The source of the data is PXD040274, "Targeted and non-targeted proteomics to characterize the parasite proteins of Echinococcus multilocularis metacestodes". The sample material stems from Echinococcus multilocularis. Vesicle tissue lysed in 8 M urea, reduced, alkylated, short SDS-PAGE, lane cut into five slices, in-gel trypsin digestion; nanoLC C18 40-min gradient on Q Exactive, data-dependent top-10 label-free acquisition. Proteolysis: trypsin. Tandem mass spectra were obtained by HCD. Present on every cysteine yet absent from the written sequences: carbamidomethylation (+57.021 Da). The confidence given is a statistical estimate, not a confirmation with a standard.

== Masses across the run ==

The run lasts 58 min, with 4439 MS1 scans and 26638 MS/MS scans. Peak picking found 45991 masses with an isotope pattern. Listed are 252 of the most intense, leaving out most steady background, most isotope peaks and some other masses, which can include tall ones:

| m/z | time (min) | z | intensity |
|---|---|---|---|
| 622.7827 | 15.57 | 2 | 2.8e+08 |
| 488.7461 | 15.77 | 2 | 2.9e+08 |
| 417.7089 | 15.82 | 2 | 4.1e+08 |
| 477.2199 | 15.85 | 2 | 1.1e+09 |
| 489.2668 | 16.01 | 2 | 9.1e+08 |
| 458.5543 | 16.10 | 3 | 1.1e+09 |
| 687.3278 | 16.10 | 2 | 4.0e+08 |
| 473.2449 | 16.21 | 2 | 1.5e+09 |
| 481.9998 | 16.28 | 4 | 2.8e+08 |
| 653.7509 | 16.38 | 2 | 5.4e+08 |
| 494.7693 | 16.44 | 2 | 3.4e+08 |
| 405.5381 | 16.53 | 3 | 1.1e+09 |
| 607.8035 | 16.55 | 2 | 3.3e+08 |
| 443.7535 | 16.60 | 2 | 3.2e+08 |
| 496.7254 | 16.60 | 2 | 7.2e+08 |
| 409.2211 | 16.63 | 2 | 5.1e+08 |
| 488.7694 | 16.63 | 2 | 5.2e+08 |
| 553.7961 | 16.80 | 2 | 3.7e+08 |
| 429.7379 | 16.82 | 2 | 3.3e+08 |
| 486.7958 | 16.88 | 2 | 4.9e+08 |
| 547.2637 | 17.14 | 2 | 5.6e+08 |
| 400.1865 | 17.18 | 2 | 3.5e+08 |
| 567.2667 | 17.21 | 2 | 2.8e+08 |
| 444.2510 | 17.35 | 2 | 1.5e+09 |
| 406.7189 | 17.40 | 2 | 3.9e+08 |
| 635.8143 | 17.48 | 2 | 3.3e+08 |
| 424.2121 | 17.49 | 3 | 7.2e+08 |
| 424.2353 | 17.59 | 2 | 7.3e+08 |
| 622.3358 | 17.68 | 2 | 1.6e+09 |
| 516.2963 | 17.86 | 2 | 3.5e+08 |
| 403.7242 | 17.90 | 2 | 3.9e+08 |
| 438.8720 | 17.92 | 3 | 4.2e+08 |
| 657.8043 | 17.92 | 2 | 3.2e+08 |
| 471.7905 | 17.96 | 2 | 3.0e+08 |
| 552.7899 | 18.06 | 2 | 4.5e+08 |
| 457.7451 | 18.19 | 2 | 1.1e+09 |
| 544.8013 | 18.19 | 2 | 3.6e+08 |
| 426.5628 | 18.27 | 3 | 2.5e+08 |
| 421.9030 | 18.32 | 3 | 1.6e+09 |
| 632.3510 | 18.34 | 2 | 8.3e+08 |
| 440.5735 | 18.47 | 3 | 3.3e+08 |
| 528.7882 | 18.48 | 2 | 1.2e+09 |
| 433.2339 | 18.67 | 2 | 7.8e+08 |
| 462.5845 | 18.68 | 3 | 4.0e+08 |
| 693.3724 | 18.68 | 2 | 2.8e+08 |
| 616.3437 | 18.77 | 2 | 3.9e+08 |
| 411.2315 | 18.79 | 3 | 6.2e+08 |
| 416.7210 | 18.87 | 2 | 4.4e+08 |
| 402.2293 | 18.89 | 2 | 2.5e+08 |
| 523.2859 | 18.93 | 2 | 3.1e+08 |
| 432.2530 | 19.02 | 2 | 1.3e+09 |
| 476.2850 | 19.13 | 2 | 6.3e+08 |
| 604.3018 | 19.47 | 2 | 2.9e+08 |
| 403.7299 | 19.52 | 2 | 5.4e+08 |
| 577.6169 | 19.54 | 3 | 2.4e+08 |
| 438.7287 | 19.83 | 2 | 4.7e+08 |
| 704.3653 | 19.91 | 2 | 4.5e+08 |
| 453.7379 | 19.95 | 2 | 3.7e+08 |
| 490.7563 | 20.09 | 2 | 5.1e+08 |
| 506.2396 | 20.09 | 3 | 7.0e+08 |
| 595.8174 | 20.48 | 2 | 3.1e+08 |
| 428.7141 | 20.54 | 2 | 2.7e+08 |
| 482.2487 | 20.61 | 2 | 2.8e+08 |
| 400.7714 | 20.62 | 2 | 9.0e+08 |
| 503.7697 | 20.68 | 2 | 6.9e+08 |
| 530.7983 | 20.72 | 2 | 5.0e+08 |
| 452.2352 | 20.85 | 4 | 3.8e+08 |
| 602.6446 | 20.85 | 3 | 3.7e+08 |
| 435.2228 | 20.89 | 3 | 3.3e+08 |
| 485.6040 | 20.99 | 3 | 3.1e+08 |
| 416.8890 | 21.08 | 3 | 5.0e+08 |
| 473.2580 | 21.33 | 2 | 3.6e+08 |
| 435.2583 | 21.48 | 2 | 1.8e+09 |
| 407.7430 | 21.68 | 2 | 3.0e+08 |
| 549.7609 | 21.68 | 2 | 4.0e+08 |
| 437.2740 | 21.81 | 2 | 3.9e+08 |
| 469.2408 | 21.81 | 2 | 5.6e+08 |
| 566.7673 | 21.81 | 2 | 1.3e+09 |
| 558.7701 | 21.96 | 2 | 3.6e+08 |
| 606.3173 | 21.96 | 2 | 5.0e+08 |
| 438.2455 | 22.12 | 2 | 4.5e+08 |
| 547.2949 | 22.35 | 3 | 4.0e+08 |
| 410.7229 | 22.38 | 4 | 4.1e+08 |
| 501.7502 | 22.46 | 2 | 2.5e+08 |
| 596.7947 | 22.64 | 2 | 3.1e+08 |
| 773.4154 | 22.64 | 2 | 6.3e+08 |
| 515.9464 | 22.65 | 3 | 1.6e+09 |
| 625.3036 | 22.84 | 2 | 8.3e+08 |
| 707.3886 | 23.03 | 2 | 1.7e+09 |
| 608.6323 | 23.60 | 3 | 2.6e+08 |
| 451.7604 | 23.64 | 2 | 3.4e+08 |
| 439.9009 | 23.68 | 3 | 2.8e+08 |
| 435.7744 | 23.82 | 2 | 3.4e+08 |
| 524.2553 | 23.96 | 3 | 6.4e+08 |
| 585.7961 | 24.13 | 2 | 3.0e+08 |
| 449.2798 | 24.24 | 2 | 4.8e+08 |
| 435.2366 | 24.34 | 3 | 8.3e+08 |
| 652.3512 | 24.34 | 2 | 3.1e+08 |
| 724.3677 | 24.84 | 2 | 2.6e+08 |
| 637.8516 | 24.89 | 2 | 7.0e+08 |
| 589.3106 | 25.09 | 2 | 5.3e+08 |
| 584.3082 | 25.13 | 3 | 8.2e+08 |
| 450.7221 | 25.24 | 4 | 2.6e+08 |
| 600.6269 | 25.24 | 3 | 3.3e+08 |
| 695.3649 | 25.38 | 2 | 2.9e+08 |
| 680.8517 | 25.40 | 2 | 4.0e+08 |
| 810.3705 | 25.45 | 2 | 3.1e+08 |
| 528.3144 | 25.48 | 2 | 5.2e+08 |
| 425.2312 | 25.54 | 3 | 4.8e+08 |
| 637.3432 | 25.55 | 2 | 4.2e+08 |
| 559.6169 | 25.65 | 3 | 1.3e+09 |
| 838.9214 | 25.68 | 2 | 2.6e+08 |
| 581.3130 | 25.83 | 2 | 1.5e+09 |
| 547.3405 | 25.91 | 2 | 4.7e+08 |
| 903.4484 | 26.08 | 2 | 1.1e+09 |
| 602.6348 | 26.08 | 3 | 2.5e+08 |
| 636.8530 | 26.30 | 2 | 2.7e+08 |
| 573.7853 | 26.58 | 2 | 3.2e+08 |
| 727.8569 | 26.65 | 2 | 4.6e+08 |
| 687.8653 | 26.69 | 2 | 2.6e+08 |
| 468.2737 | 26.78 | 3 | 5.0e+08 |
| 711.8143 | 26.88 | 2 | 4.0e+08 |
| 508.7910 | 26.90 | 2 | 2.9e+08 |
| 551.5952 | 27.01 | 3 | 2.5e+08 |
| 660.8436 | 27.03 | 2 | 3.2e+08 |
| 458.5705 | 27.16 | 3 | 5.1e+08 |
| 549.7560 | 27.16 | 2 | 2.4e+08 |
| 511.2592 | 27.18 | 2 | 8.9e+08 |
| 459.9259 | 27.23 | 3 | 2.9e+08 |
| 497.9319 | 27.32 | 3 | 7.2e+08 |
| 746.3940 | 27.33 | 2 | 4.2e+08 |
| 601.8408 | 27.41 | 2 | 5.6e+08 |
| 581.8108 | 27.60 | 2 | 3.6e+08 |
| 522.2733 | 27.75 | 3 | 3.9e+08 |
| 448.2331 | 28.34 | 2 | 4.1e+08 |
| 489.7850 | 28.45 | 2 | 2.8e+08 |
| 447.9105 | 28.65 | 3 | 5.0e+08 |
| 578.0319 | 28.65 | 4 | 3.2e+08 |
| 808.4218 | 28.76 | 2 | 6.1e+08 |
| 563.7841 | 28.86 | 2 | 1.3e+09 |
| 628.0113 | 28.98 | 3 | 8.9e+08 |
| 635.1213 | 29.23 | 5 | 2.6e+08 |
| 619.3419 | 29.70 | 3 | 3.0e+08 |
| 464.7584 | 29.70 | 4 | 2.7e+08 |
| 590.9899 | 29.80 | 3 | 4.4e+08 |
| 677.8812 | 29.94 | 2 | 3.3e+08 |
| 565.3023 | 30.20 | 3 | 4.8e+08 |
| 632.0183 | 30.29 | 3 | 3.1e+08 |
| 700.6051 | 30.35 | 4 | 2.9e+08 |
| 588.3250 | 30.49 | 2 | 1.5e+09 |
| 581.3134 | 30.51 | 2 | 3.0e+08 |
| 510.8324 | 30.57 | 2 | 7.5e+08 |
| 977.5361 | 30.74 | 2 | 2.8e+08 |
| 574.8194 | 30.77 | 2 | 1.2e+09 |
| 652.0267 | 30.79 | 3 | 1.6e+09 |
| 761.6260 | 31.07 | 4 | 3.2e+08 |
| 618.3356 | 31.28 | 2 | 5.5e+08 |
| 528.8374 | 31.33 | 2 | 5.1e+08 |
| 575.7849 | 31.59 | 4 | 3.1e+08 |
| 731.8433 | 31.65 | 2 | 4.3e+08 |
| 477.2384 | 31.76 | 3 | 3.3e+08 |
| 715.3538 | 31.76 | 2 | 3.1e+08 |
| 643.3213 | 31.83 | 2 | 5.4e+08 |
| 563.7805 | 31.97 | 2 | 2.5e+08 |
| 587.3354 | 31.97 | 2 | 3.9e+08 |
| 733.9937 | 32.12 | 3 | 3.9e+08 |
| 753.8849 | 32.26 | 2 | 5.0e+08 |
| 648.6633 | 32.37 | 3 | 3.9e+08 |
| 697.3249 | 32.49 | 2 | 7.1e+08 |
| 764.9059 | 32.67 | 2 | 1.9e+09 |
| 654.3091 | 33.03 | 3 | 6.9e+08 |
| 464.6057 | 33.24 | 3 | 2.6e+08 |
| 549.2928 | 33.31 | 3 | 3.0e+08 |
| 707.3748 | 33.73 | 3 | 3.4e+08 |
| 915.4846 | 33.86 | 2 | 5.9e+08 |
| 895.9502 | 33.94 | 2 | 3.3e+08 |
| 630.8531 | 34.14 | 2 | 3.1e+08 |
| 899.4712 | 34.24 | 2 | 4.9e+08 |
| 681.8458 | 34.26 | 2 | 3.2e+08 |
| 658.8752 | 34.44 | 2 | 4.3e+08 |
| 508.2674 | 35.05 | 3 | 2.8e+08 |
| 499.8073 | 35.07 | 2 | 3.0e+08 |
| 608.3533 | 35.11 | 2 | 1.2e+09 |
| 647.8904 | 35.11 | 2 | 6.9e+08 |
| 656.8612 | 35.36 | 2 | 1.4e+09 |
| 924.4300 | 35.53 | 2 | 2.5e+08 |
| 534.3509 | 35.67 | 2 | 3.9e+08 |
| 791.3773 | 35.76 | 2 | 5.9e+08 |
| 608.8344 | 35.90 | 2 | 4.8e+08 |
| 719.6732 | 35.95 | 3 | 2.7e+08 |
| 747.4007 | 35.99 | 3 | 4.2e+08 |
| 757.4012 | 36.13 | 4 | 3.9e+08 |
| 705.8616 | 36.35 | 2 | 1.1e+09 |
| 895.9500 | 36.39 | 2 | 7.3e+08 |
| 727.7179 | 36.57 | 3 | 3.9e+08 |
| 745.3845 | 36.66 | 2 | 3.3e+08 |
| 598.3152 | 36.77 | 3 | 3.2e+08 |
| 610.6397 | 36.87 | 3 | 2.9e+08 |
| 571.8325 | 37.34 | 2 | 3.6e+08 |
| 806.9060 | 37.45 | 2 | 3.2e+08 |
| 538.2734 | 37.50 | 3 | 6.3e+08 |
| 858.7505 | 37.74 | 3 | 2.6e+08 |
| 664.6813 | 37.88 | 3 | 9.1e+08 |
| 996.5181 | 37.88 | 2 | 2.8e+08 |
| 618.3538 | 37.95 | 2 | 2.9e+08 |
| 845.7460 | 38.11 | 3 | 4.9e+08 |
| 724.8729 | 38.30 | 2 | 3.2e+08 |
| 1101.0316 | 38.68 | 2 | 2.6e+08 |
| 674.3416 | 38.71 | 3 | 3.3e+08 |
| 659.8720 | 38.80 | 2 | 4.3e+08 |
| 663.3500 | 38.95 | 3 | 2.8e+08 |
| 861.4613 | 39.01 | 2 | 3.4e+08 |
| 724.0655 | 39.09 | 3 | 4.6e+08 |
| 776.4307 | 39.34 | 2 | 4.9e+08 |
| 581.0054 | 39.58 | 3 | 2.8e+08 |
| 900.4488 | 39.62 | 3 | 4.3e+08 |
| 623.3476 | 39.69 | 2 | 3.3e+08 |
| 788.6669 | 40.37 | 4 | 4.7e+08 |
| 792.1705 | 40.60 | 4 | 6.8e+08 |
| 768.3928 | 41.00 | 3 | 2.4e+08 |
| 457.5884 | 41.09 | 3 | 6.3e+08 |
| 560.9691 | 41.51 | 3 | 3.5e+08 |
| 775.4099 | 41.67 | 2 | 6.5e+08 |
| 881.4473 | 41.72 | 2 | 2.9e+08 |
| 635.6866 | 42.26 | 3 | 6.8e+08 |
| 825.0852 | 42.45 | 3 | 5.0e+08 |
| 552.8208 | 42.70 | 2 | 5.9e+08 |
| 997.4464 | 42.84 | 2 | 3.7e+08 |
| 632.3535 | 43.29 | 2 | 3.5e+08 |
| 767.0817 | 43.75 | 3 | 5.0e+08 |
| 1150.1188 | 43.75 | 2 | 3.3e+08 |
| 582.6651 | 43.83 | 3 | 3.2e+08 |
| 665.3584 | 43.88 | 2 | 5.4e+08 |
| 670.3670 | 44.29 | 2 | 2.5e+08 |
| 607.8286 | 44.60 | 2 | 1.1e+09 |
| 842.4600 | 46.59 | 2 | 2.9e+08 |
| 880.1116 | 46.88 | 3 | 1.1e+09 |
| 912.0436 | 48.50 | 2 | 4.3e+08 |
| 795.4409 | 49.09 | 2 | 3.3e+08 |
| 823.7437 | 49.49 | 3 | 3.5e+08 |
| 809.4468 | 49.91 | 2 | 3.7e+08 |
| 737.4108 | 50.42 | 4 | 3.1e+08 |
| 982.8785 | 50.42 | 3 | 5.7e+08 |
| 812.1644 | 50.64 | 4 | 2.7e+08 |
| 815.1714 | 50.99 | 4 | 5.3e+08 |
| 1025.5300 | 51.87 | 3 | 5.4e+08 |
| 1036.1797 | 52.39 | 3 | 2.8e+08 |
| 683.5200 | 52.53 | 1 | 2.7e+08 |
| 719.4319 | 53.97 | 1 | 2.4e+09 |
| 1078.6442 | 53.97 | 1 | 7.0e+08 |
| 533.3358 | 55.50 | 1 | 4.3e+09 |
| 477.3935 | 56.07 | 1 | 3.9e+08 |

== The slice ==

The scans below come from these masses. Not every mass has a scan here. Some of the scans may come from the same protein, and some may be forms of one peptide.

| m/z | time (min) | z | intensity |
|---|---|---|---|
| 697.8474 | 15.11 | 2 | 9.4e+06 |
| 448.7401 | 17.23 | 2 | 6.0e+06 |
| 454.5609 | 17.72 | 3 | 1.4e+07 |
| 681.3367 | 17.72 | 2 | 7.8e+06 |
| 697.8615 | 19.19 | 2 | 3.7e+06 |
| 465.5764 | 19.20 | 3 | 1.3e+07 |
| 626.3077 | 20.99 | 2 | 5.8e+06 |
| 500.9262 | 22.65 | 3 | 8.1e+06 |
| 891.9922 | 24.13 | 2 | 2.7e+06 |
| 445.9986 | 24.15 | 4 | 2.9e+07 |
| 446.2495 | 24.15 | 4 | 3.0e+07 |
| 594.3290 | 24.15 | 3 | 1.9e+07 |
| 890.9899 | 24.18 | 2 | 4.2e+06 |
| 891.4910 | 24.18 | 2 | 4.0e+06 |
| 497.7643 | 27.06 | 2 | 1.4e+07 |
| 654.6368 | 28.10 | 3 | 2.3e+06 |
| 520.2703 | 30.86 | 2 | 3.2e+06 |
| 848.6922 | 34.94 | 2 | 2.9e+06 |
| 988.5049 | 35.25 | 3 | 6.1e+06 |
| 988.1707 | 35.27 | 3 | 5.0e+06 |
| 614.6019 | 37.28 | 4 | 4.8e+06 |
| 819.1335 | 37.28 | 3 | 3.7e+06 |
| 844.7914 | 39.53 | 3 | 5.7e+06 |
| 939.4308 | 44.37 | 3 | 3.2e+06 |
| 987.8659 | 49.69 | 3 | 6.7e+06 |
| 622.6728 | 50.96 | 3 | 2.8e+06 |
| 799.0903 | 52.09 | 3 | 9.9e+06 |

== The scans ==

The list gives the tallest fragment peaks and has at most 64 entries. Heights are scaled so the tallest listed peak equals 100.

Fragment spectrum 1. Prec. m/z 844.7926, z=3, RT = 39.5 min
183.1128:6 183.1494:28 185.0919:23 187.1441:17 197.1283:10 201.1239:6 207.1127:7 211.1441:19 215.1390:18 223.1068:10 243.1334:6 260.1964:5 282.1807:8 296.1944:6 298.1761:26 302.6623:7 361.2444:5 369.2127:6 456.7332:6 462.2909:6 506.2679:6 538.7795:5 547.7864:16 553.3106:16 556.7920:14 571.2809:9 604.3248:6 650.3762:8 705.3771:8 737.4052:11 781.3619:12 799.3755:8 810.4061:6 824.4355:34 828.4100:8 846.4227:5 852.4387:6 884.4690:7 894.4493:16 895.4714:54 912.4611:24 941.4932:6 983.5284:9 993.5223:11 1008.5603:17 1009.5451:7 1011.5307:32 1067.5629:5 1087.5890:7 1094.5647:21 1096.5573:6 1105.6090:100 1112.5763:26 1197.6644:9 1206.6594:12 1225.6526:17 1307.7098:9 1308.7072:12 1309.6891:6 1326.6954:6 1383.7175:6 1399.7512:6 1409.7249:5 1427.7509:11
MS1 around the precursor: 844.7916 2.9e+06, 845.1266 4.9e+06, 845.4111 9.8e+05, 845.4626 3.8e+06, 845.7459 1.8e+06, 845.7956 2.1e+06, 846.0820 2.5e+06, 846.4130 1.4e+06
Putative peptide: ELDGRPMIVTLTTPLASSSTTTLK (confident)
Ions assigned: int. VT-H2O 183.1128 | int. PL-CO 183.1494 | int. VT 201.1239 | int. PL 211.1441 | a2 215.1390 | b2 243.1334 | y2 260.1964 | int. PLA 282.1807 | y3 361.2444 | int. PLAS 369.2127 | b8++ 456.7332 | y4 462.2909 | b9++ 506.2679 | b10-H2O++ 547.7864 | y11++ 553.3106 | b10++ 556.7920 | b5 571.2809 | b11-H2O++ 604.3248 | y6 650.3762 | b13-H2O++ 705.3771 | y7 737.4052 | b7-H2O 781.3619 | b7 799.3755 | y8 824.4355 | a8 884.4690 | b8-H2O 894.4493 | y9 895.4714 | b8 912.4611 | a9 983.5284 | b9-H2O 993.5223 | y10 1008.5603 | b9 1011.5307 | y11-H2O 1087.5890 | b10-H2O 1094.5647 | y11 1105.6090 | b10 1112.5763 | a11 1197.6644 | y12 1206.6594 | b11 1225.6526 | y13 1307.7098 | b12-H2O 1308.7072 | b12-NH3 1309.6891 | b12 1326.6954 | a13 1399.7512 | b13 1427.7509

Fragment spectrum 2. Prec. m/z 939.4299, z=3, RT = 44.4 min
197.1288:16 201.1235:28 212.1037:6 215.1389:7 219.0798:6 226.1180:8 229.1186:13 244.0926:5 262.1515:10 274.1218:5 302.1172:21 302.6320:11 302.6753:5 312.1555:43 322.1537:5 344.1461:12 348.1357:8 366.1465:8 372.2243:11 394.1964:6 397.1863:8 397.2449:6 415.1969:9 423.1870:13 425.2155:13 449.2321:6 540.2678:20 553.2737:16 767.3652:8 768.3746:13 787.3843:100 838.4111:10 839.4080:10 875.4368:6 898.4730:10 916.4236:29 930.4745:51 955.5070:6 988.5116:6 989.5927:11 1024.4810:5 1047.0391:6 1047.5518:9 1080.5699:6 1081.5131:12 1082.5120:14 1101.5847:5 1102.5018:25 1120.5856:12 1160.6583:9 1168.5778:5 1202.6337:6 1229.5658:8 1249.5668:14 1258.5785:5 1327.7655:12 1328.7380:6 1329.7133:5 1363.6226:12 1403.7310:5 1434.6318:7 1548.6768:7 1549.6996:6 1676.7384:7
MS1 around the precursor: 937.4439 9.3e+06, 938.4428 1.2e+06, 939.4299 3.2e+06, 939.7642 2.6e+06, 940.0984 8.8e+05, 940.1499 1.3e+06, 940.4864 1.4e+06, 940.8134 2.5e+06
Putative peptide: [Acetyl]-MQPVDLDLDAGANANFWEPHQYSR (confident)
Ions assigned: int. DAG 244.0926 | y2 262.1515 | a2 274.1218 | b2 302.1172 | int. PVD 312.1555 | int. DLD 344.1461 | y6++ 394.1964 | y3 425.2155 | int. PVDLD 540.2678 | y4 553.2737 | y6 787.3843 | y7 916.4236 | y8 1102.5018 | y9 1249.5668 | y10 1363.6226 | y11 1434.6318 | y12 1548.6768 | b15-H2O 1549.6996 | y14 1676.7384

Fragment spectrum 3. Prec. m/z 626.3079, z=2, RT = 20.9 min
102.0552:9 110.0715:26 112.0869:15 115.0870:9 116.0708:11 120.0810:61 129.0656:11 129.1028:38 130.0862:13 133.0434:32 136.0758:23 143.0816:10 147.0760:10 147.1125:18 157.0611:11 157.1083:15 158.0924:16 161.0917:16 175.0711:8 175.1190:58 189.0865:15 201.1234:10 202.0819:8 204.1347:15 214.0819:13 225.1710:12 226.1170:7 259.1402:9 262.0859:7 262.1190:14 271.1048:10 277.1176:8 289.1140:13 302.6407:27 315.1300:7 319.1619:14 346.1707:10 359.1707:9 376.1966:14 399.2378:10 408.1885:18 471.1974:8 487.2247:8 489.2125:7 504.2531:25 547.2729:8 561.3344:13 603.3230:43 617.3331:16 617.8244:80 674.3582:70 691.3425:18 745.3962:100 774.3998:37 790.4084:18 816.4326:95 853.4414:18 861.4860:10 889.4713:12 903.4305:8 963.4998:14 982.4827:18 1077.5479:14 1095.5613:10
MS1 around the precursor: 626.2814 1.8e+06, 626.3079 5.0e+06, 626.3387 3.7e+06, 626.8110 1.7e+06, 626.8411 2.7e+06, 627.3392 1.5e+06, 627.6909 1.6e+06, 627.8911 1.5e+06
Putative peptide: SSGGFAAAVQNSR (confident)
Ions assigned: immonium R-NH3 112.0869 | int. AA-CO 115.0870 | immonium F 120.0810 | int. AA 143.0816 | a2 147.0760 | b2-H2O 157.0611 | y1-H2O 157.1083 | y1-NH3 158.0924 | b2 175.0711 | y1 175.1190 | int. NS 202.0819 | b3-H2O 214.0819 | int. GGF 262.1190 | b4-H2O 271.1048 | b4 289.1140 | y3-NH3 359.1707 | y3 376.1966 | y4-NH3 487.2247 | b6-H2O 489.2125 | y4 504.2531 | y5 603.3230 | y6 674.3582 | y7 745.3962 | y8 816.4326 | y9 963.4998 | y11 1077.5479
Further peaks fit a co-eluting peptide: RIEYEVVSTR (2+, m/z 626.34): b3 399.2378 | y5 561.3344 | b5 691.3425 | b6 790.4084 | y7 853.4414 | y8 982.4827 | y9 1095.5613

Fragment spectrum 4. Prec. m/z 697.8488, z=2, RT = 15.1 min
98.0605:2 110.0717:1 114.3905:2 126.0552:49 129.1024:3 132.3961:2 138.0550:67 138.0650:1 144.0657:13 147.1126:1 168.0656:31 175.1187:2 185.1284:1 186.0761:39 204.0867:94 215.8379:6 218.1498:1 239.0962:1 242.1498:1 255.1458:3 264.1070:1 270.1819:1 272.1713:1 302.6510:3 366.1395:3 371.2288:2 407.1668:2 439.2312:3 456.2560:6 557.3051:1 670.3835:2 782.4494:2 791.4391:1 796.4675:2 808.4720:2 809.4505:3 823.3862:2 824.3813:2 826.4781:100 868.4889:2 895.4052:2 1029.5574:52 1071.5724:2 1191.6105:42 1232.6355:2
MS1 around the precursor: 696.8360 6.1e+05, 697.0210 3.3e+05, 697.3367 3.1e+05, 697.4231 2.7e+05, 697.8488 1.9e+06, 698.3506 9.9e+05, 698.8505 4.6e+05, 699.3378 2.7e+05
Putative peptide: unidentified

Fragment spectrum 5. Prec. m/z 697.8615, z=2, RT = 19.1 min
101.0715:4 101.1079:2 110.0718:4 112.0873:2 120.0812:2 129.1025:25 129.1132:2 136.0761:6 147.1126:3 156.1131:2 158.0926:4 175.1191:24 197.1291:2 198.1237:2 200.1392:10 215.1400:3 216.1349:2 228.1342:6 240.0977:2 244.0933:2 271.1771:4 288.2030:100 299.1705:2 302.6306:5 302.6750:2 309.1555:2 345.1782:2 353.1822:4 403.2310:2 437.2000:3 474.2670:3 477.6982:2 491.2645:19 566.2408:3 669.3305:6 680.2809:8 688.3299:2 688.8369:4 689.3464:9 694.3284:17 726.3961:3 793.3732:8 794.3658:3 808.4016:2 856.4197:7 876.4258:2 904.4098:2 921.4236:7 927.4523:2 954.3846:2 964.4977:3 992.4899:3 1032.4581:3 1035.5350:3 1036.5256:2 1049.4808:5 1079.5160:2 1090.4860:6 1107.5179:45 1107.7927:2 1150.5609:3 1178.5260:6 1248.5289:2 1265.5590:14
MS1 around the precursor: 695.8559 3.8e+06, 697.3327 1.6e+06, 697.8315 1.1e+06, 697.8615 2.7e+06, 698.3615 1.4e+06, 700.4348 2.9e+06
Putative peptide: NLADGVRHEDLR (confident)
Ions assigned: immonium H 110.0718 | immonium R-NH3 112.0873 | immonium R 129.1132 | y1-NH3 158.0926 | y1 175.1191 | a2 200.1392 | b2 228.1342 | int. ADG 244.0933 | a3 271.1771 | y2 288.2030 | b3 299.1705 | y3 403.2310 | y8++ 491.2645 | y5 669.3305 | precursor-NH3++ 689.3464 | b7 726.3961 | y6-NH3 808.4016 | y8-NH3 964.4977 | b9 992.4899 | y9-NH3 1079.5160 | b10-NH3 1090.4860 | b10 1107.5179 | y10-NH3 1150.5609

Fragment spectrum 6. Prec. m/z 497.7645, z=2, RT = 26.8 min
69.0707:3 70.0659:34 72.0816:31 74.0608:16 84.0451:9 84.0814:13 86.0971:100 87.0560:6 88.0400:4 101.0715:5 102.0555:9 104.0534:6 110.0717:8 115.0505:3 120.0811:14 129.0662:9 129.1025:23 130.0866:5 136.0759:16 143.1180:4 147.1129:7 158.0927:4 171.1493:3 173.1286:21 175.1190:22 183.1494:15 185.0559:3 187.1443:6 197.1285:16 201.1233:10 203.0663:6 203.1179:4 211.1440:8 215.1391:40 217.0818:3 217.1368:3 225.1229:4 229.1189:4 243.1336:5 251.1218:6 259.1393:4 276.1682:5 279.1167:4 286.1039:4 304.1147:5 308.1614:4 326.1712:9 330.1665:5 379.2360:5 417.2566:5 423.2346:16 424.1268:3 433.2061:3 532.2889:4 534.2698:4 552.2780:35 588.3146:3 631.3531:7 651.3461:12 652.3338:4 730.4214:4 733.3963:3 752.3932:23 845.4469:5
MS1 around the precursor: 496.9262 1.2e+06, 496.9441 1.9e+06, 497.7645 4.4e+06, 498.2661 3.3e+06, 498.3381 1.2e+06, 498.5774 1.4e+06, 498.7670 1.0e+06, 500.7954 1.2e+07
Putative peptide: EITVEFTR (confident)
Ions assigned: immonium V 72.0816 | immonium T 74.0608 | immonium E-H2O 84.0451 | immonium L/I 86.0971 | a1 102.0555 | immonium F 120.0811 | y1-NH3 158.0927 | int. TV-CO 173.1286 | y1 175.1190 | int. TV 201.1233 | a2 215.1391 | b2-H2O 225.1229 | int. VE 229.1189 | b2 243.1336 | y2-NH3 259.1393 | y2 276.1682 | int. TVE 330.1665 | y3 423.2346 | y4-H2O 534.2698 | y4 552.2780 | y5 651.3461 | y6 752.3932

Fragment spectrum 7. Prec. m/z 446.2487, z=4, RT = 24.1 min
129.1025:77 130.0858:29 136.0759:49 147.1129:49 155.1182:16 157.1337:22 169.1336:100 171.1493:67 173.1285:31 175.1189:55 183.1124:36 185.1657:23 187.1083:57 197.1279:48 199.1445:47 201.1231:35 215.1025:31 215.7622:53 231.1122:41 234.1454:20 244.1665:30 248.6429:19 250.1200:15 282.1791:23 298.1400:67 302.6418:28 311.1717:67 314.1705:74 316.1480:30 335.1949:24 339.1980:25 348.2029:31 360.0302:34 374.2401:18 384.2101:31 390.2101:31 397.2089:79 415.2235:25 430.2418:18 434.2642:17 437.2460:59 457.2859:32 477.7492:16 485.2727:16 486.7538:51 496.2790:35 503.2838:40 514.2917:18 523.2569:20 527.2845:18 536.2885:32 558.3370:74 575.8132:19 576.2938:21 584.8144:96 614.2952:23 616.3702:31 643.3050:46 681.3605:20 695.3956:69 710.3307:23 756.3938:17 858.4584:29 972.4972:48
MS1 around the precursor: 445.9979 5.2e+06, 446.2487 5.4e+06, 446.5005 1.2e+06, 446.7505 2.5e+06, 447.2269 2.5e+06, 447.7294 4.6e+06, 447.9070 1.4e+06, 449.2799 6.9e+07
Putative peptide: VVDVTVPVNYHTGRPK at M+1 (confident)
Ions assigned: y1-H2O 129.1025 | y1-NH3 130.0858 | immonium Y 136.0759 | y1 147.1129 | int. VP-CO 169.1336 | a2 171.1493 | int. VT-CO 173.1285 | int. VT-H2O 183.1124 | int. VD-CO 187.1083 | int. VP 197.1279 | b2 199.1445 | int. VT 201.1231 | int. VD 215.1025 | y2 244.1665 | int. DVT-H2O 298.1400 | int. PVN 311.1717 | b3 314.1705 | int. DVT 316.1480 | y6-H2O++ 339.1980 | y6++ 348.2029 | y10+++ 390.2101 | y4 457.2859 | y8-H2O++ 477.7492 | y8++ 486.7538 | b5-H2O 496.2790 | b5 514.2917 | y9-H2O++ 527.2845 | y9++ 536.2885 | y5 558.3370 | y10-H2O++ 575.8132 | y10++ 584.8144 | y6 695.3956 | y7 858.4584 | y8 972.4972

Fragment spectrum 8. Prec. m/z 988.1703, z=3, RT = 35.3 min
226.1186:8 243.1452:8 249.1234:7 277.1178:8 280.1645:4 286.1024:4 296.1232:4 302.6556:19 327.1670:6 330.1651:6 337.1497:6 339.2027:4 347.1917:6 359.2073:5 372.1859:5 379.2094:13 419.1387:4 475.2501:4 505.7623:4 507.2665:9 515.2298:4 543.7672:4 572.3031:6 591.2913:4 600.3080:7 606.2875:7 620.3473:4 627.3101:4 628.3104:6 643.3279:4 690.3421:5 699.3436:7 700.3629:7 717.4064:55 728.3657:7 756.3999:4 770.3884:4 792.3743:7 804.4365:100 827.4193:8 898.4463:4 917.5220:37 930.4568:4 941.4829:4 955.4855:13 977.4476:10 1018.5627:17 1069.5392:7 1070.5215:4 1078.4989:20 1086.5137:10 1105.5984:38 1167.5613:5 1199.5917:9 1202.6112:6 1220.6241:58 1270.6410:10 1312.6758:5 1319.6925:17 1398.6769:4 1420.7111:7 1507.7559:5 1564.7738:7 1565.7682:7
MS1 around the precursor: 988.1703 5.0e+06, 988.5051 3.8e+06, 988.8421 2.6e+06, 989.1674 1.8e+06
Putative peptide: TVENKPTGAGMLAQGSTVDSTISPIQGFR (confident)
Ions assigned: int. NK 243.1452 | int. PTGA 327.1670 | b3 330.1651 | int. PIQ 339.2027 | y6++ 359.2073 | int. ENK 372.1859 | y3 379.2094 | y4 507.2665 | int. PTGAGM 515.2298 | b11++ 543.7672 | b5 572.3031 | b12-H2O++ 591.2913 | b12++ 600.3080 | y5 620.3473 | b13-NH3++ 627.3101 | y6 717.4064 | b15++ 728.3657 | y7 804.4365 | b8 827.4193 | b9 898.4463 | y8 917.5220 | b10 955.4855 | y9 1018.5627 | b11 1086.5137 | y10 1105.5984 | b12 1199.5917 | y11-H2O 1202.6112 | y11 1220.6241 | b13 1270.6410 | y12 1319.6925 | b14 1398.6769 | y14 1507.7559 | y15 1564.7738 | y15 M+1 1565.7682

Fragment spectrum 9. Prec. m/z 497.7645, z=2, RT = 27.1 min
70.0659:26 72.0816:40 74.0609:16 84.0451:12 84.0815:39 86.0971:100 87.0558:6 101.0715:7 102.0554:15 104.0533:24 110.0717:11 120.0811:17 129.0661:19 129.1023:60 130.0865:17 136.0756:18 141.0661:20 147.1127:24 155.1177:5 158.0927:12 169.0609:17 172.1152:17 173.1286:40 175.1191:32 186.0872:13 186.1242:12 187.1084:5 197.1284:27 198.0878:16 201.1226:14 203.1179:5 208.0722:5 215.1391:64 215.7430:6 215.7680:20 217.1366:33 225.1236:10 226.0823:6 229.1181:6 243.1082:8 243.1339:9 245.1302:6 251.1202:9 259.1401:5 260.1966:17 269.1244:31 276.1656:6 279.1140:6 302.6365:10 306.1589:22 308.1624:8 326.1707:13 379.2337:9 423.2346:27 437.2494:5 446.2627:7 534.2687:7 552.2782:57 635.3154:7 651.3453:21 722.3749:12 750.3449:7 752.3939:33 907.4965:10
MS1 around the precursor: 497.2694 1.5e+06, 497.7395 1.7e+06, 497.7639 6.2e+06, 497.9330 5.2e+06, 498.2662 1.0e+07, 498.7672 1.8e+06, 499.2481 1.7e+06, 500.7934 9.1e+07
Same precursor as scan 6 and at about the same time. The peaks in common include scan 6's b2, y1, y2, y3, y4, y5 and y6.
Putative peptide: EITVEFTR (confident)
Ions assigned: immonium V 72.0816 | immonium T 74.0609 | immonium E-H2O 84.0451 | immonium L/I 86.0971 | a1 102.0554 | immonium F 120.0811 | y1-NH3 158.0927 | y1 175.1191 | a2 215.1391 | b2-H2O 225.1236 | b2 243.1339 | y2-NH3 259.1401 | y2 276.1656 | y3 423.2346 | y4-H2O 534.2687 | y4 552.2782 | y5 651.3453 | y6 752.3939

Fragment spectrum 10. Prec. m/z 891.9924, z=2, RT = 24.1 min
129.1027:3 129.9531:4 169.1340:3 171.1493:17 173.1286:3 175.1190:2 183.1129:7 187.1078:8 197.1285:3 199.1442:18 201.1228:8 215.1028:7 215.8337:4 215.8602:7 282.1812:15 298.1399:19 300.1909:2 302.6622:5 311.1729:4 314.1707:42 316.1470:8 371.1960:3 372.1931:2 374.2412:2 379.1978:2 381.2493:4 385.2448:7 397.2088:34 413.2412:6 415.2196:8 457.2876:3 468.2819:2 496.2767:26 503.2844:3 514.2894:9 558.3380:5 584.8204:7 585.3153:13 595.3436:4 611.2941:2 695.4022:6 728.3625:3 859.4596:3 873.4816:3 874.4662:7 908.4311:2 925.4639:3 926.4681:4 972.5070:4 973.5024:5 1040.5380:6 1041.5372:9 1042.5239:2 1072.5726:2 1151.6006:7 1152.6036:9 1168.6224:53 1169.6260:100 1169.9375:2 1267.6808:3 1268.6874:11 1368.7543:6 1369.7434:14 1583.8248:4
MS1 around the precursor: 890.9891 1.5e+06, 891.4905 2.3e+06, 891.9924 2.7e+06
Putative peptide: VVDVTVPVNYHTGRPK at M+2 (fairly confident); alternatively VVDVTVPVN[Deamidated]YHTGRPK at M+1 (doubtful)
Ions assigned, taking the likeliest candidate: y1-H2O 129.1027 | a2 171.1493 | b2 199.1442 | int. VTV-H2O 282.1812 | int. VTV 300.1909 | int. PVN 311.1729 | b3 314.1707 | a4 385.2448 | b4 413.2412 | int. VDVT 415.2196 | y4 457.2876 | b5-H2O 496.2767 | b5 514.2894 | y5 558.3380 | y10++ 584.8204 | b6-H2O 595.3436 | int. PVNYH 611.2941 | y6 695.4022 | y8 972.5070 | y8 M+1 973.5024 | y10-NH3 1151.6006 | y10-NH3 M+1 1152.6036 | y10 1168.6224 | y10 M+1 1169.6260 | y11 1267.6808 | y11 M+1 1268.6874 | y12 1368.7543

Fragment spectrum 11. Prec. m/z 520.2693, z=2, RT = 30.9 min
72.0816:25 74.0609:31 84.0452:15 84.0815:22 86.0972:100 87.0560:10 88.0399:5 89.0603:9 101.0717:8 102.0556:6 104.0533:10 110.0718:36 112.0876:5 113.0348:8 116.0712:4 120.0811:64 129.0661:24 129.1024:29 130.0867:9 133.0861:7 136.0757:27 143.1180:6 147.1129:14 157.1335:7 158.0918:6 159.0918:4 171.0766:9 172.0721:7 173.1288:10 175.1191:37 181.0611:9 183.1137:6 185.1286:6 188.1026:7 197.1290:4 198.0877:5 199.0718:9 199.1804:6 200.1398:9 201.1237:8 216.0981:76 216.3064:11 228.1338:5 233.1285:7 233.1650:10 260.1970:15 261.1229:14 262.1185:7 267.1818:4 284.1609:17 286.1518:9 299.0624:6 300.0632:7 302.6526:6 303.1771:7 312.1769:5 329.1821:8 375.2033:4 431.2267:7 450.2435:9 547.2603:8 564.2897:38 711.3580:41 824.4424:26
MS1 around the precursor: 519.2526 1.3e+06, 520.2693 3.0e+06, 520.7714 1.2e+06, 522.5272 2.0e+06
Putative peptide: TNLFNFQR (confident)
Ions assigned: a1 74.0609 | immonium Q-NH3 84.0452 | immonium L/I 86.0972 | immonium N 87.0560 | immonium Q 101.0717 | immonium R-NH3 112.0876 | immonium F 120.0811 | y1-NH3 158.0918 | y1 175.1191 | a2 188.1026 | b2-H2O 198.0877 | b2-NH3 199.0718 | int. NL-CO 200.1398 | b2 216.0981 | int. NL 228.1338 | int. FN 262.1185 | y2-NH3 286.1518 | y2 303.1771 | b3 329.1821 | int. NLF 375.2033 | y3 450.2435 | y4-NH3 547.2603 | y4 564.2897 | y5 711.3580 | y6 824.4424

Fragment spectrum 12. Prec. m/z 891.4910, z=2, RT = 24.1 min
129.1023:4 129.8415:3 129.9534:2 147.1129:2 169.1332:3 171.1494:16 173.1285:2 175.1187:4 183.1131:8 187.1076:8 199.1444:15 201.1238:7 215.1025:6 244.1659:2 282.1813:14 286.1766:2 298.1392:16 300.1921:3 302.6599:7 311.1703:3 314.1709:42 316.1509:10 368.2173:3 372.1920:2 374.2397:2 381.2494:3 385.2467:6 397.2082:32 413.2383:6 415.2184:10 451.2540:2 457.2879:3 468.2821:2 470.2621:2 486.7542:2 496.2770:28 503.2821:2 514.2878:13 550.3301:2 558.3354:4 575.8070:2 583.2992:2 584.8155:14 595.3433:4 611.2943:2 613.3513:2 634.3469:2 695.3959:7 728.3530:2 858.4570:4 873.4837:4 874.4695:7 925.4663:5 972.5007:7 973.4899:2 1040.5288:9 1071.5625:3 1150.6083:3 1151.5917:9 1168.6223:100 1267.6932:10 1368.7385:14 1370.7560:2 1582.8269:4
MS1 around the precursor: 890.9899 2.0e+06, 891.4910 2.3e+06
Putative peptide: VVDVTVPVNYHTGRPK at M+1 (confident)
Ions assigned: y1-H2O 129.1023 | y1 147.1129 | a2 171.1494 | int. VT-CO 173.1285 | int. VT-H2O 183.1131 | int. VD-CO 187.1076 | b2 199.1444 | int. VT 201.1238 | int. VD 215.1025 | y2 244.1659 | int. VTV-H2O 282.1813 | a3 286.1766 | int. DVT-H2O 298.1392 | int. VTV 300.1921 | int. PVN 311.1703 | b3 314.1709 | int. DVT 316.1509 | a4 385.2467 | b4 413.2383 | int. VDVT 415.2184 | y4 457.2879 | y8++ 486.7542 | b5-H2O 496.2770 | b5 514.2878 | y5 558.3354 | y10-H2O++ 575.8070 | y10++ 584.8155 | b6-H2O 595.3433 | int. PVNYH 611.2943 | b6 613.3513 | y11++ 634.3469 | y6 695.3959 | y7 858.4570 | y8 972.5007 | y9 1071.5625 | y10-H2O 1150.6083 | y10-NH3 1151.5917 | y10 1168.6223 | y11 1267.6932 | y12 1368.7385 | y14 1582.8269

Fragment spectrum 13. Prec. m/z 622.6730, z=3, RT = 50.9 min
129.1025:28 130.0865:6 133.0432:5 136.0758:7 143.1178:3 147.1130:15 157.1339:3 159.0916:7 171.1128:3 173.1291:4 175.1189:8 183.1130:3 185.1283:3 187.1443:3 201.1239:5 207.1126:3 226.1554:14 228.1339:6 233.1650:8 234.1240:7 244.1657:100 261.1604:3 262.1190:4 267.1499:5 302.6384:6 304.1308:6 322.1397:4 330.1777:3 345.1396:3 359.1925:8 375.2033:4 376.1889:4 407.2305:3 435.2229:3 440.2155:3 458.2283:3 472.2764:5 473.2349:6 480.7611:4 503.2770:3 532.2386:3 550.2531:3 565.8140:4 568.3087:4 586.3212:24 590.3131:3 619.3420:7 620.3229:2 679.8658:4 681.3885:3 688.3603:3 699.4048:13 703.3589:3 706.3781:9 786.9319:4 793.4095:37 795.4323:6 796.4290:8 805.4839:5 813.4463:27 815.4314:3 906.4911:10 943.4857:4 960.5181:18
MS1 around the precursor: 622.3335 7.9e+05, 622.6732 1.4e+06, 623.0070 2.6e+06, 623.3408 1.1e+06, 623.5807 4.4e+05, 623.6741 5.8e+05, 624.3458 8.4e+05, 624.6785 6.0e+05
Putative peptide: unassigned

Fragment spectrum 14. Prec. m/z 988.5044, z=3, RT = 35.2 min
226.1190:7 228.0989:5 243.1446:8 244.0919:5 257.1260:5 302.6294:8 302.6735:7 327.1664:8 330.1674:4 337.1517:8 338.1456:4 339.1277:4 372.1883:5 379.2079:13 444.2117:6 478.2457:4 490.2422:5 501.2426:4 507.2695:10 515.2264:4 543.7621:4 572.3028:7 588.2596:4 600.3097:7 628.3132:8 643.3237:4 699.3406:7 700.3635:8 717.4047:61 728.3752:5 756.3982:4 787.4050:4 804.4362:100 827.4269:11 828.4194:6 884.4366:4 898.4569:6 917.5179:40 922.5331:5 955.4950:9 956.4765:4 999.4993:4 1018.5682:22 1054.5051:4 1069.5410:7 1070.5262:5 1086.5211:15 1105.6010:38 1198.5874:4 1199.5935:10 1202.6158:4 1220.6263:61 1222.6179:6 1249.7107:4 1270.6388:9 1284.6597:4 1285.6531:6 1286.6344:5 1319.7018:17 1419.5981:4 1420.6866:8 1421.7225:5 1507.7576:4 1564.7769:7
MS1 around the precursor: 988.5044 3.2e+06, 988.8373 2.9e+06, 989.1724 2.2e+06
Putative peptide: TVENKPTGAGMLAQGSTVDSTISPIQGFR at M+1 (confident)
Ions assigned: int. NK 243.1446 | int. EN 244.0919 | int. AQG 257.1260 | int. PTGA 327.1664 | b3 330.1674 | int. ENK 372.1883 | y3 379.2079 | b4 444.2117 | b10++ 478.2457 | y4-NH3 490.2422 | y4 507.2695 | int. PTGAGM 515.2264 | b11++ 543.7621 | b5 572.3028 | b12++ 600.3097 | y6 717.4047 | b15++ 728.3752 | y7-NH3 787.4050 | y7 804.4362 | b8 827.4269 | b9 898.4569 | y8 917.5179 | b10 955.4950 | y9 1018.5682 | b11 1086.5211 | y10 1105.6010 | b12 1199.5935 | y11-H2O 1202.6158 | y11 1220.6263 | b13 1270.6388 | y12 1319.7018 | y14 1507.7576 | y15 1564.7769

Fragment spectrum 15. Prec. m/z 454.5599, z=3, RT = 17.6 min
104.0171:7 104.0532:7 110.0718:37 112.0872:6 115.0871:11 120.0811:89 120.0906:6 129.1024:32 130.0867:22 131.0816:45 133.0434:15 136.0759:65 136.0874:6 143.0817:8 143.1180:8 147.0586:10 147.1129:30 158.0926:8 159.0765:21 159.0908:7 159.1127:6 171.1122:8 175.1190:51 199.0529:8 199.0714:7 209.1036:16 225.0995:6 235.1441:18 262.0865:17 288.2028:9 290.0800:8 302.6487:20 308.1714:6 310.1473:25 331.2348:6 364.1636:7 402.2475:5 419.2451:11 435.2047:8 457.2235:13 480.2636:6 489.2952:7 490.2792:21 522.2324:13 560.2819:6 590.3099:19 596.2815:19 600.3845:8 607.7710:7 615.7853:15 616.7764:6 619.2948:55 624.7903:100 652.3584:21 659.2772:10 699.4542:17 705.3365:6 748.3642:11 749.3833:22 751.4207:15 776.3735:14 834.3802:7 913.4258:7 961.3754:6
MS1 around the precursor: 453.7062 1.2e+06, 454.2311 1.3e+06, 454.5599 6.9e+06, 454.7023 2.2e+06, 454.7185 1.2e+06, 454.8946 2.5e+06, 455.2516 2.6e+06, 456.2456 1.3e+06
Putative peptide: LGSNREDGMNIR (confident)
Ions assigned: immonium M 104.0532 | immonium R-NH3 112.0872 | a2 143.1180 | y1-NH3 158.0926 | b2 171.1122 | y1 175.1190 | y2 288.2028 | y3 402.2475 | y5 590.3099 | y10++ 596.2815 | y11-H2O++ 615.7853 | y11++ 624.7903 | y6 705.3365 | y7 834.3802

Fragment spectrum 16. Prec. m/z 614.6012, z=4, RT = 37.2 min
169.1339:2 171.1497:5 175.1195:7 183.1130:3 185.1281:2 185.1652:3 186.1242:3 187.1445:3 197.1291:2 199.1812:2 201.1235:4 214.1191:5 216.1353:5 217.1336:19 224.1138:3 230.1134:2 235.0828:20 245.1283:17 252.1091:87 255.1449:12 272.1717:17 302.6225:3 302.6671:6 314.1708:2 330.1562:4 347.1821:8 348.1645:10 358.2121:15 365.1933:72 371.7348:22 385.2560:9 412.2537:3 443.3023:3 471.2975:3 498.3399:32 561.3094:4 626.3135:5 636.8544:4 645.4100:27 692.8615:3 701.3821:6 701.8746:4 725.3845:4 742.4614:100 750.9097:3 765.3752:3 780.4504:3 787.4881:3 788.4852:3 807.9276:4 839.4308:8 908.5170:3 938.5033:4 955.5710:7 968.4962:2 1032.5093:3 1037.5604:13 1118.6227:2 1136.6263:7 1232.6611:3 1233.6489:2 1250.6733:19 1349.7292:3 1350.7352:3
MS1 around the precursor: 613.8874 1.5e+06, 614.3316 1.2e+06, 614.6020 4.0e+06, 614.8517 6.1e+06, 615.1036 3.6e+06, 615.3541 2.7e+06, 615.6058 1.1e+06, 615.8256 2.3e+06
Putative peptide: NHIPVSKPGLTQEVNVPFLIPR (confident)
Ions assigned: int. PV-CO 169.1339 | y1 175.1195 | int. VN-CO 186.1242 | int. PV 197.1291 | int. VN 214.1191 | int. SK 216.1353 | int. PF-CO 217.1336 | a2 224.1138 | int. TQ 230.1134 | b2-NH3 235.0828 | int. PF 245.1283 | b2 252.1091 | y2-NH3 255.1449 | y2 272.1717 | b3-H2O 347.1821 | b3-NH3 348.1645 | int. PFL 358.2121 | b3 365.1933 | y6++ 371.7348 | y3 385.2560 | int. PVSK 412.2537 | int. PFLI 471.2975 | y4 498.3399 | b5 561.3094 | int. PGLTQE 626.3135 | b12++ 636.8544 | y5 645.4100 | b13-NH3++ 692.8615 | b13++ 701.3821 | y6 742.4614 | b14++ 750.9097 | b15++ 807.9276 | y8 955.5710

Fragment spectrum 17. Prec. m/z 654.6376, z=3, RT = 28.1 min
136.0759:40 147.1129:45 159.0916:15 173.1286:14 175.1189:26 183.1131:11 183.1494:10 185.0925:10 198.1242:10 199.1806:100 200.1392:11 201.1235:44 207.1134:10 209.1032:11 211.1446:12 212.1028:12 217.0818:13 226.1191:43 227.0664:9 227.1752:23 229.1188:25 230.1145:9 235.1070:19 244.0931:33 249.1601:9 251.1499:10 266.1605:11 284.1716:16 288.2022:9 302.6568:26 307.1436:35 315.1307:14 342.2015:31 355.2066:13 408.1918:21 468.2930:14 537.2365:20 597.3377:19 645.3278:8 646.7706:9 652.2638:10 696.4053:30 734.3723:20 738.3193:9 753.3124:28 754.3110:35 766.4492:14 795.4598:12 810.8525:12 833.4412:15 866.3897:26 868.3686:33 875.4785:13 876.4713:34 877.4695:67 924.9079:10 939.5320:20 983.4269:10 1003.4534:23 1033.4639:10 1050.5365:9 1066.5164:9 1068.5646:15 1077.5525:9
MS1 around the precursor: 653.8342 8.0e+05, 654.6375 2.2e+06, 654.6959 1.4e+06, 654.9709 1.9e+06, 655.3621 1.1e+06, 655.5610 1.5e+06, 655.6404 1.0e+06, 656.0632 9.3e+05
Putative peptide: ILDLSECQHLTDETCK (confident)
Ions assigned: y1 147.1129 | a2 199.1806 | b2 227.1752 | y2 307.1436 | b3 342.2015 | y3 408.1918 | y4 537.2365 | y5 652.2638 | y6 753.3124 | y12++ 754.3110 | y13++ 810.8525 | y7 866.3897 | y14++ 868.3686 | y15++ 924.9079 | y8 1003.4534
Further peaks fit a co-eluting peptide: DQAKPLLQEGSVVEIAHK (3+, m/z 654.69): b2 244.0931 | y2 284.1716 | b3 315.1307 | y3 355.2066 | y4 468.2930 | y5 597.3377 | y6 696.4053 | b7 766.4492 | y9 939.5320 | y10 1068.5646

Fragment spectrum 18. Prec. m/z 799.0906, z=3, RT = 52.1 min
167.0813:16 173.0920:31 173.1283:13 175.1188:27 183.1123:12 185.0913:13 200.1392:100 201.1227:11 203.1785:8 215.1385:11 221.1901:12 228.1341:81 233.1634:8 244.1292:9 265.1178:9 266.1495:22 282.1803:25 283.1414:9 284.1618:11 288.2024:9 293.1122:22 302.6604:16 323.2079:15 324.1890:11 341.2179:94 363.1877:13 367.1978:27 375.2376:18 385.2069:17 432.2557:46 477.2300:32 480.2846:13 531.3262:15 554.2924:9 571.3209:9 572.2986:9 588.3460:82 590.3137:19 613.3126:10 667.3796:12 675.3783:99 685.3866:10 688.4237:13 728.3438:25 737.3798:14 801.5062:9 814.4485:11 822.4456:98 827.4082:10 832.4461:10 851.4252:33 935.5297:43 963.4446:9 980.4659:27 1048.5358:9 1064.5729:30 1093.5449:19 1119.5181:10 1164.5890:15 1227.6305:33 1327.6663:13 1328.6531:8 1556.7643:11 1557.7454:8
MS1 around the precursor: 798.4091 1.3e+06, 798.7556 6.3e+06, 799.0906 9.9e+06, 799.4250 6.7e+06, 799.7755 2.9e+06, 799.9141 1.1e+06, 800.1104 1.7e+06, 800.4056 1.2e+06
Putative peptide: NLLPSVTIDDVYELFSGVGSLR at M+1 (confident)
Ions assigned: int. PS-H2O 167.0813 | int. VT-CO 173.1283 | y1 175.1188 | int. VT-H2O 183.1123 | int. PS 185.0913 | a2 200.1392 | int. VT 201.1227 | int. TI 215.1385 | b2 228.1341 | int. SGV 244.1292 | int. YE-CO 265.1178 | int. PSV-H2O 266.1495 | int. PSV 284.1618 | y2 288.2024 | int. YE 293.1122 | b3-H2O 323.2079 | b3-NH3 324.1890 | b3 341.2179 | y3 375.2376 | int. PSVT 385.2069 | y4 432.2557 | y5 531.3262 | y6-NH3 571.3209 | y6 588.3460 | y7 675.3783 | y8 822.4456 | y9 935.5297 | y10 1064.5729 | y11 1227.6305 | y14 1556.7643

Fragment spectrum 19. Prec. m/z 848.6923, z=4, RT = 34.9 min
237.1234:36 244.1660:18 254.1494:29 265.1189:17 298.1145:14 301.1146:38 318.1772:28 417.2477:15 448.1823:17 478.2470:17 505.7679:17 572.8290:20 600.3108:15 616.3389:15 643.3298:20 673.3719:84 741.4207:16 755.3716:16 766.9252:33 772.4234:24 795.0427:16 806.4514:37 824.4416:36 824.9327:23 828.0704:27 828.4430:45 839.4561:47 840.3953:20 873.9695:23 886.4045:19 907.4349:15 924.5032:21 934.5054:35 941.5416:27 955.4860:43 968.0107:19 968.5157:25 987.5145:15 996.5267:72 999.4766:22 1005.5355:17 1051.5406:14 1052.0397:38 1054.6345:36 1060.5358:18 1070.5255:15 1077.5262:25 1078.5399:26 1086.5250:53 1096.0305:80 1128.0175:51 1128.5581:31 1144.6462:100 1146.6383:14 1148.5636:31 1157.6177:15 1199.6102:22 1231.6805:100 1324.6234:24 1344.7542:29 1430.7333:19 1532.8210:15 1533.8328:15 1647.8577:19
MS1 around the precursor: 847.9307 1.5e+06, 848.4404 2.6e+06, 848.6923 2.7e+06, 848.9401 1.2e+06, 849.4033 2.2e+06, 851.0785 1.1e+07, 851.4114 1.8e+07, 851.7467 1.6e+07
Putative peptide: TVENKPTGAGMLAQGSTVDSTISPIQGFRVEAK at M+2 (fairly confident)
Ions assigned: b10++ 478.2470 | y10++ 572.8290 | b12++ 600.3108 | y11++ 616.3389 | y14++ 766.9252 | y7 806.4514 | y15++ 824.4416 | y16++ 873.9695 | y17++ 924.5032 | y8 934.5054 | b10 955.4860 | y18++ 968.0107 | y18++ M+1 968.5157 | y19-H2O++ 987.5145 | y19++ 996.5267 | y20-H2O++ 1051.5406 | y20-NH3++ 1052.0397 | y20++ 1060.5358 | b11 1086.5250 | y10 1144.6462 | b12 1199.6102 | y11 1231.6805 | y12 1344.7542 | y14 1532.8210 | y14 M+1 1533.8328 | y15 1647.8577

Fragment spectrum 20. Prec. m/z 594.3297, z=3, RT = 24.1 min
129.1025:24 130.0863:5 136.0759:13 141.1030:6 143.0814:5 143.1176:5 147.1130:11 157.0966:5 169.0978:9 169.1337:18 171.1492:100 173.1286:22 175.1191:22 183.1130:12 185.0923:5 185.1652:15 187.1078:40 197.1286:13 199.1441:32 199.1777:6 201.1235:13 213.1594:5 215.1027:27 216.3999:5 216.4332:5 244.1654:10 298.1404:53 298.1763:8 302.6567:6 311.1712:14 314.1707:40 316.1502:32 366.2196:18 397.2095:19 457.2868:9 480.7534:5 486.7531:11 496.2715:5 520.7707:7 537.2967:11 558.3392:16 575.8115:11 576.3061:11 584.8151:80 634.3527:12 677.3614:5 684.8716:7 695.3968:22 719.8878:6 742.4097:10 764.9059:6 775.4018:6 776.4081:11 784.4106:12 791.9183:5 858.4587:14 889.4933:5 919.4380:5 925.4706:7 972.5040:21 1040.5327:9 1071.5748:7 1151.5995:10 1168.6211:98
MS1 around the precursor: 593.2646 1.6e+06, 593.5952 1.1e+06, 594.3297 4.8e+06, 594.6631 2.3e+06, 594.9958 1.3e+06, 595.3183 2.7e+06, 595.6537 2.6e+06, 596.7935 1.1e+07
Putative peptide: VVDVTVPVNYHTGRPK (confident)
Ions assigned: y1-H2O 129.1025 | y1-NH3 130.0863 | immonium Y 136.0759 | y1 147.1130 | int. VP-CO 169.1337 | a2 171.1492 | int. VT-CO 173.1286 | int. VT-H2O 183.1130 | int. VD-CO 187.1078 | int. VP 197.1286 | b2 199.1441 | int. VT 201.1235 | int. VD 215.1027 | y2 244.1654 | int. DVT-H2O 298.1404 | int. TVP 298.1763 | int. PVN 311.1712 | b3 314.1707 | int. DVT 316.1502 | y4 457.2868 | y8++ 486.7531 | b5-H2O 496.2715 | y5 558.3392 | y10-H2O++ 575.8115 | y10-NH3++ 576.3061 | y10++ 584.8151 | y11++ 634.3527 | y12++ 684.8716 | y6 695.3968 | y14++ 791.9183 | y7 858.4587 | y8 972.5040 | y9 1071.5748 | y10-NH3 1151.5995 | y10 1168.6211

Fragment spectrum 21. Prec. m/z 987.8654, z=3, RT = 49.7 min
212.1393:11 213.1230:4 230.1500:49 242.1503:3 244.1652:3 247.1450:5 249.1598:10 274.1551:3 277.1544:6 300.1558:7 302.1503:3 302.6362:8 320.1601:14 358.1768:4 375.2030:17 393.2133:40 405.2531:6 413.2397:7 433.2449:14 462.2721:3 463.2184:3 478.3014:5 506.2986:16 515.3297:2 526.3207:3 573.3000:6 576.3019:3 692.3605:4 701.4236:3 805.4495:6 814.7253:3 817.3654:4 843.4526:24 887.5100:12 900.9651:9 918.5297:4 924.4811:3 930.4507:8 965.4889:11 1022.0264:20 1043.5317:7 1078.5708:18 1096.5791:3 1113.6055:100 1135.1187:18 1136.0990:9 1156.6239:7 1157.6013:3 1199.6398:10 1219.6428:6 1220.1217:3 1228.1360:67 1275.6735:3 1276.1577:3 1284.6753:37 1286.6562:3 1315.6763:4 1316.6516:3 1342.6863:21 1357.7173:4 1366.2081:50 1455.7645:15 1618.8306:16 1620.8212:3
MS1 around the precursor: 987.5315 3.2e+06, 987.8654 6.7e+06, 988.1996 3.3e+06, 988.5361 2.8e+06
Putative peptide: unidentified

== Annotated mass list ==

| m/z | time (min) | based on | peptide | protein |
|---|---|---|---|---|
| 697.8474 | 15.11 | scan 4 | not assigned | - |
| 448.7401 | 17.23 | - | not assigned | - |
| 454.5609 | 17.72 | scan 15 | LGSNREDGMNIR | Polymerase delta interacting protein 3 (A0A087VY09) |
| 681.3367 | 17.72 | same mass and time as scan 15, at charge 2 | LGSNREDGMNIR | Polymerase delta interacting protein 3 (A0A087VY09) |
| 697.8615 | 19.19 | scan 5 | NLADGVRHEDLR | FUS interacting serine arginine rich protein 1 (A0A068YBJ7) |
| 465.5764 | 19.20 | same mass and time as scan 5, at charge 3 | NLADGVRHEDLR | FUS interacting serine arginine rich protein 1 (A0A068YBJ7) |
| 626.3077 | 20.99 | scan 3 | SSGGFAAAVQNSR | Polymerase delta interacting protein 3 (A0A087VY09) |
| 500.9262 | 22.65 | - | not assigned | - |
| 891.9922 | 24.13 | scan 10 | VVDVTVPVNYHTGRPK at M+2 | FUS interacting serine arginine rich protein 1 (A0A068YBJ7) |
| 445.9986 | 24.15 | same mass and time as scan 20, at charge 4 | VVDVTVPVNYHTGRPK | FUS interacting serine arginine rich protein 1 (A0A068YBJ7) |
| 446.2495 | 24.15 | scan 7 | VVDVTVPVNYHTGRPK at M+1 | FUS interacting serine arginine rich protein 1 (A0A068YBJ7) |
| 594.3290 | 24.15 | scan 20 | VVDVTVPVNYHTGRPK | FUS interacting serine arginine rich protein 1 (A0A068YBJ7) |
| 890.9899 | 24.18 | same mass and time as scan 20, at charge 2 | VVDVTVPVNYHTGRPK | FUS interacting serine arginine rich protein 1 (A0A068YBJ7) |
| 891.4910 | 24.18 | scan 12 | VVDVTVPVNYHTGRPK at M+1 | FUS interacting serine arginine rich protein 1 (A0A068YBJ7) |
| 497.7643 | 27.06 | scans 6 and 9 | EITVEFTR | FUS interacting serine arginine rich protein 1 (A0A068YBJ7) |
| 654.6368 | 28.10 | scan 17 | ILDLSECQHLTDETCK | Fbxl20 (A0A068YCQ4) |
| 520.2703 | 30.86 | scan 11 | TNLFNFQR | Fbxl20 (A0A068YCQ4) |
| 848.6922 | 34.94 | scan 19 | TVENKPTGAGMLAQGSTVDSTISPIQGFRVEAK at M+2 | Polymerase delta interacting protein 3 (A0A087VY09) |
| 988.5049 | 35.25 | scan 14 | TVENKPTGAGMLAQGSTVDSTISPIQGFR at M+1 | Polymerase delta interacting protein 3 (A0A087VY09) |
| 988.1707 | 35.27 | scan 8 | TVENKPTGAGMLAQGSTVDSTISPIQGFR | Polymerase delta interacting protein 3 (A0A087VY09) |
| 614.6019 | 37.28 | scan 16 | NHIPVSKPGLTQEVNVPFLIPR | Polymerase delta interacting protein 3 (A0A087VY09) |
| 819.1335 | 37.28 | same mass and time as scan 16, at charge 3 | NHIPVSKPGLTQEVNVPFLIPR | Polymerase delta interacting protein 3 (A0A087VY09) |
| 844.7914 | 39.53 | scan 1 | ELDGRPMIVTLTTPLASSSTTTLK | Polymerase delta interacting protein 3 (A0A087VY09) |
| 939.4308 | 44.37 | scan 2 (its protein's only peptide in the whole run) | [Acetyl]-MQPVDLDLDAGANANFWEPHQYSR | Protein kinase C and casein kinase substrate in (A0A068YEH2) (rests on one peptide) |
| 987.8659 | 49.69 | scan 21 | not assigned | - |
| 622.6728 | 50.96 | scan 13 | not assigned | - |
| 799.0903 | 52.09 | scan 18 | NLLPSVTIDDVYELFSGVGSLR at M+1 | Polymerase delta interacting protein 3 (A0A087VY09) |

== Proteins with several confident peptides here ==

- Scans 1, 3, 8, 14, 15, 16, 18 and 19: 7 peptides of Polymerase delta interacting protein 3 (EmuJ_000095500, A0A087VY09). These scans cover residues 19-30, 71-92, 126-180, 211-234 and 240-252 of its 288 residues.
- Scans 5, 6, 7, 9, 10, 12 and 20: 3 peptides of FUS interacting serine arginine rich protein 1 (EmuJ_000710900, A0A068YBJ7). These scans cover residues 12-23, 32-47 and 75-82 of its 265 residues.
- Scans 11 and 17: 2 peptides of Fbxl20 (EmuJ_000867700, A0A068YCQ4). These scans cover residues 31-38 and 84-99 of its 479 residues.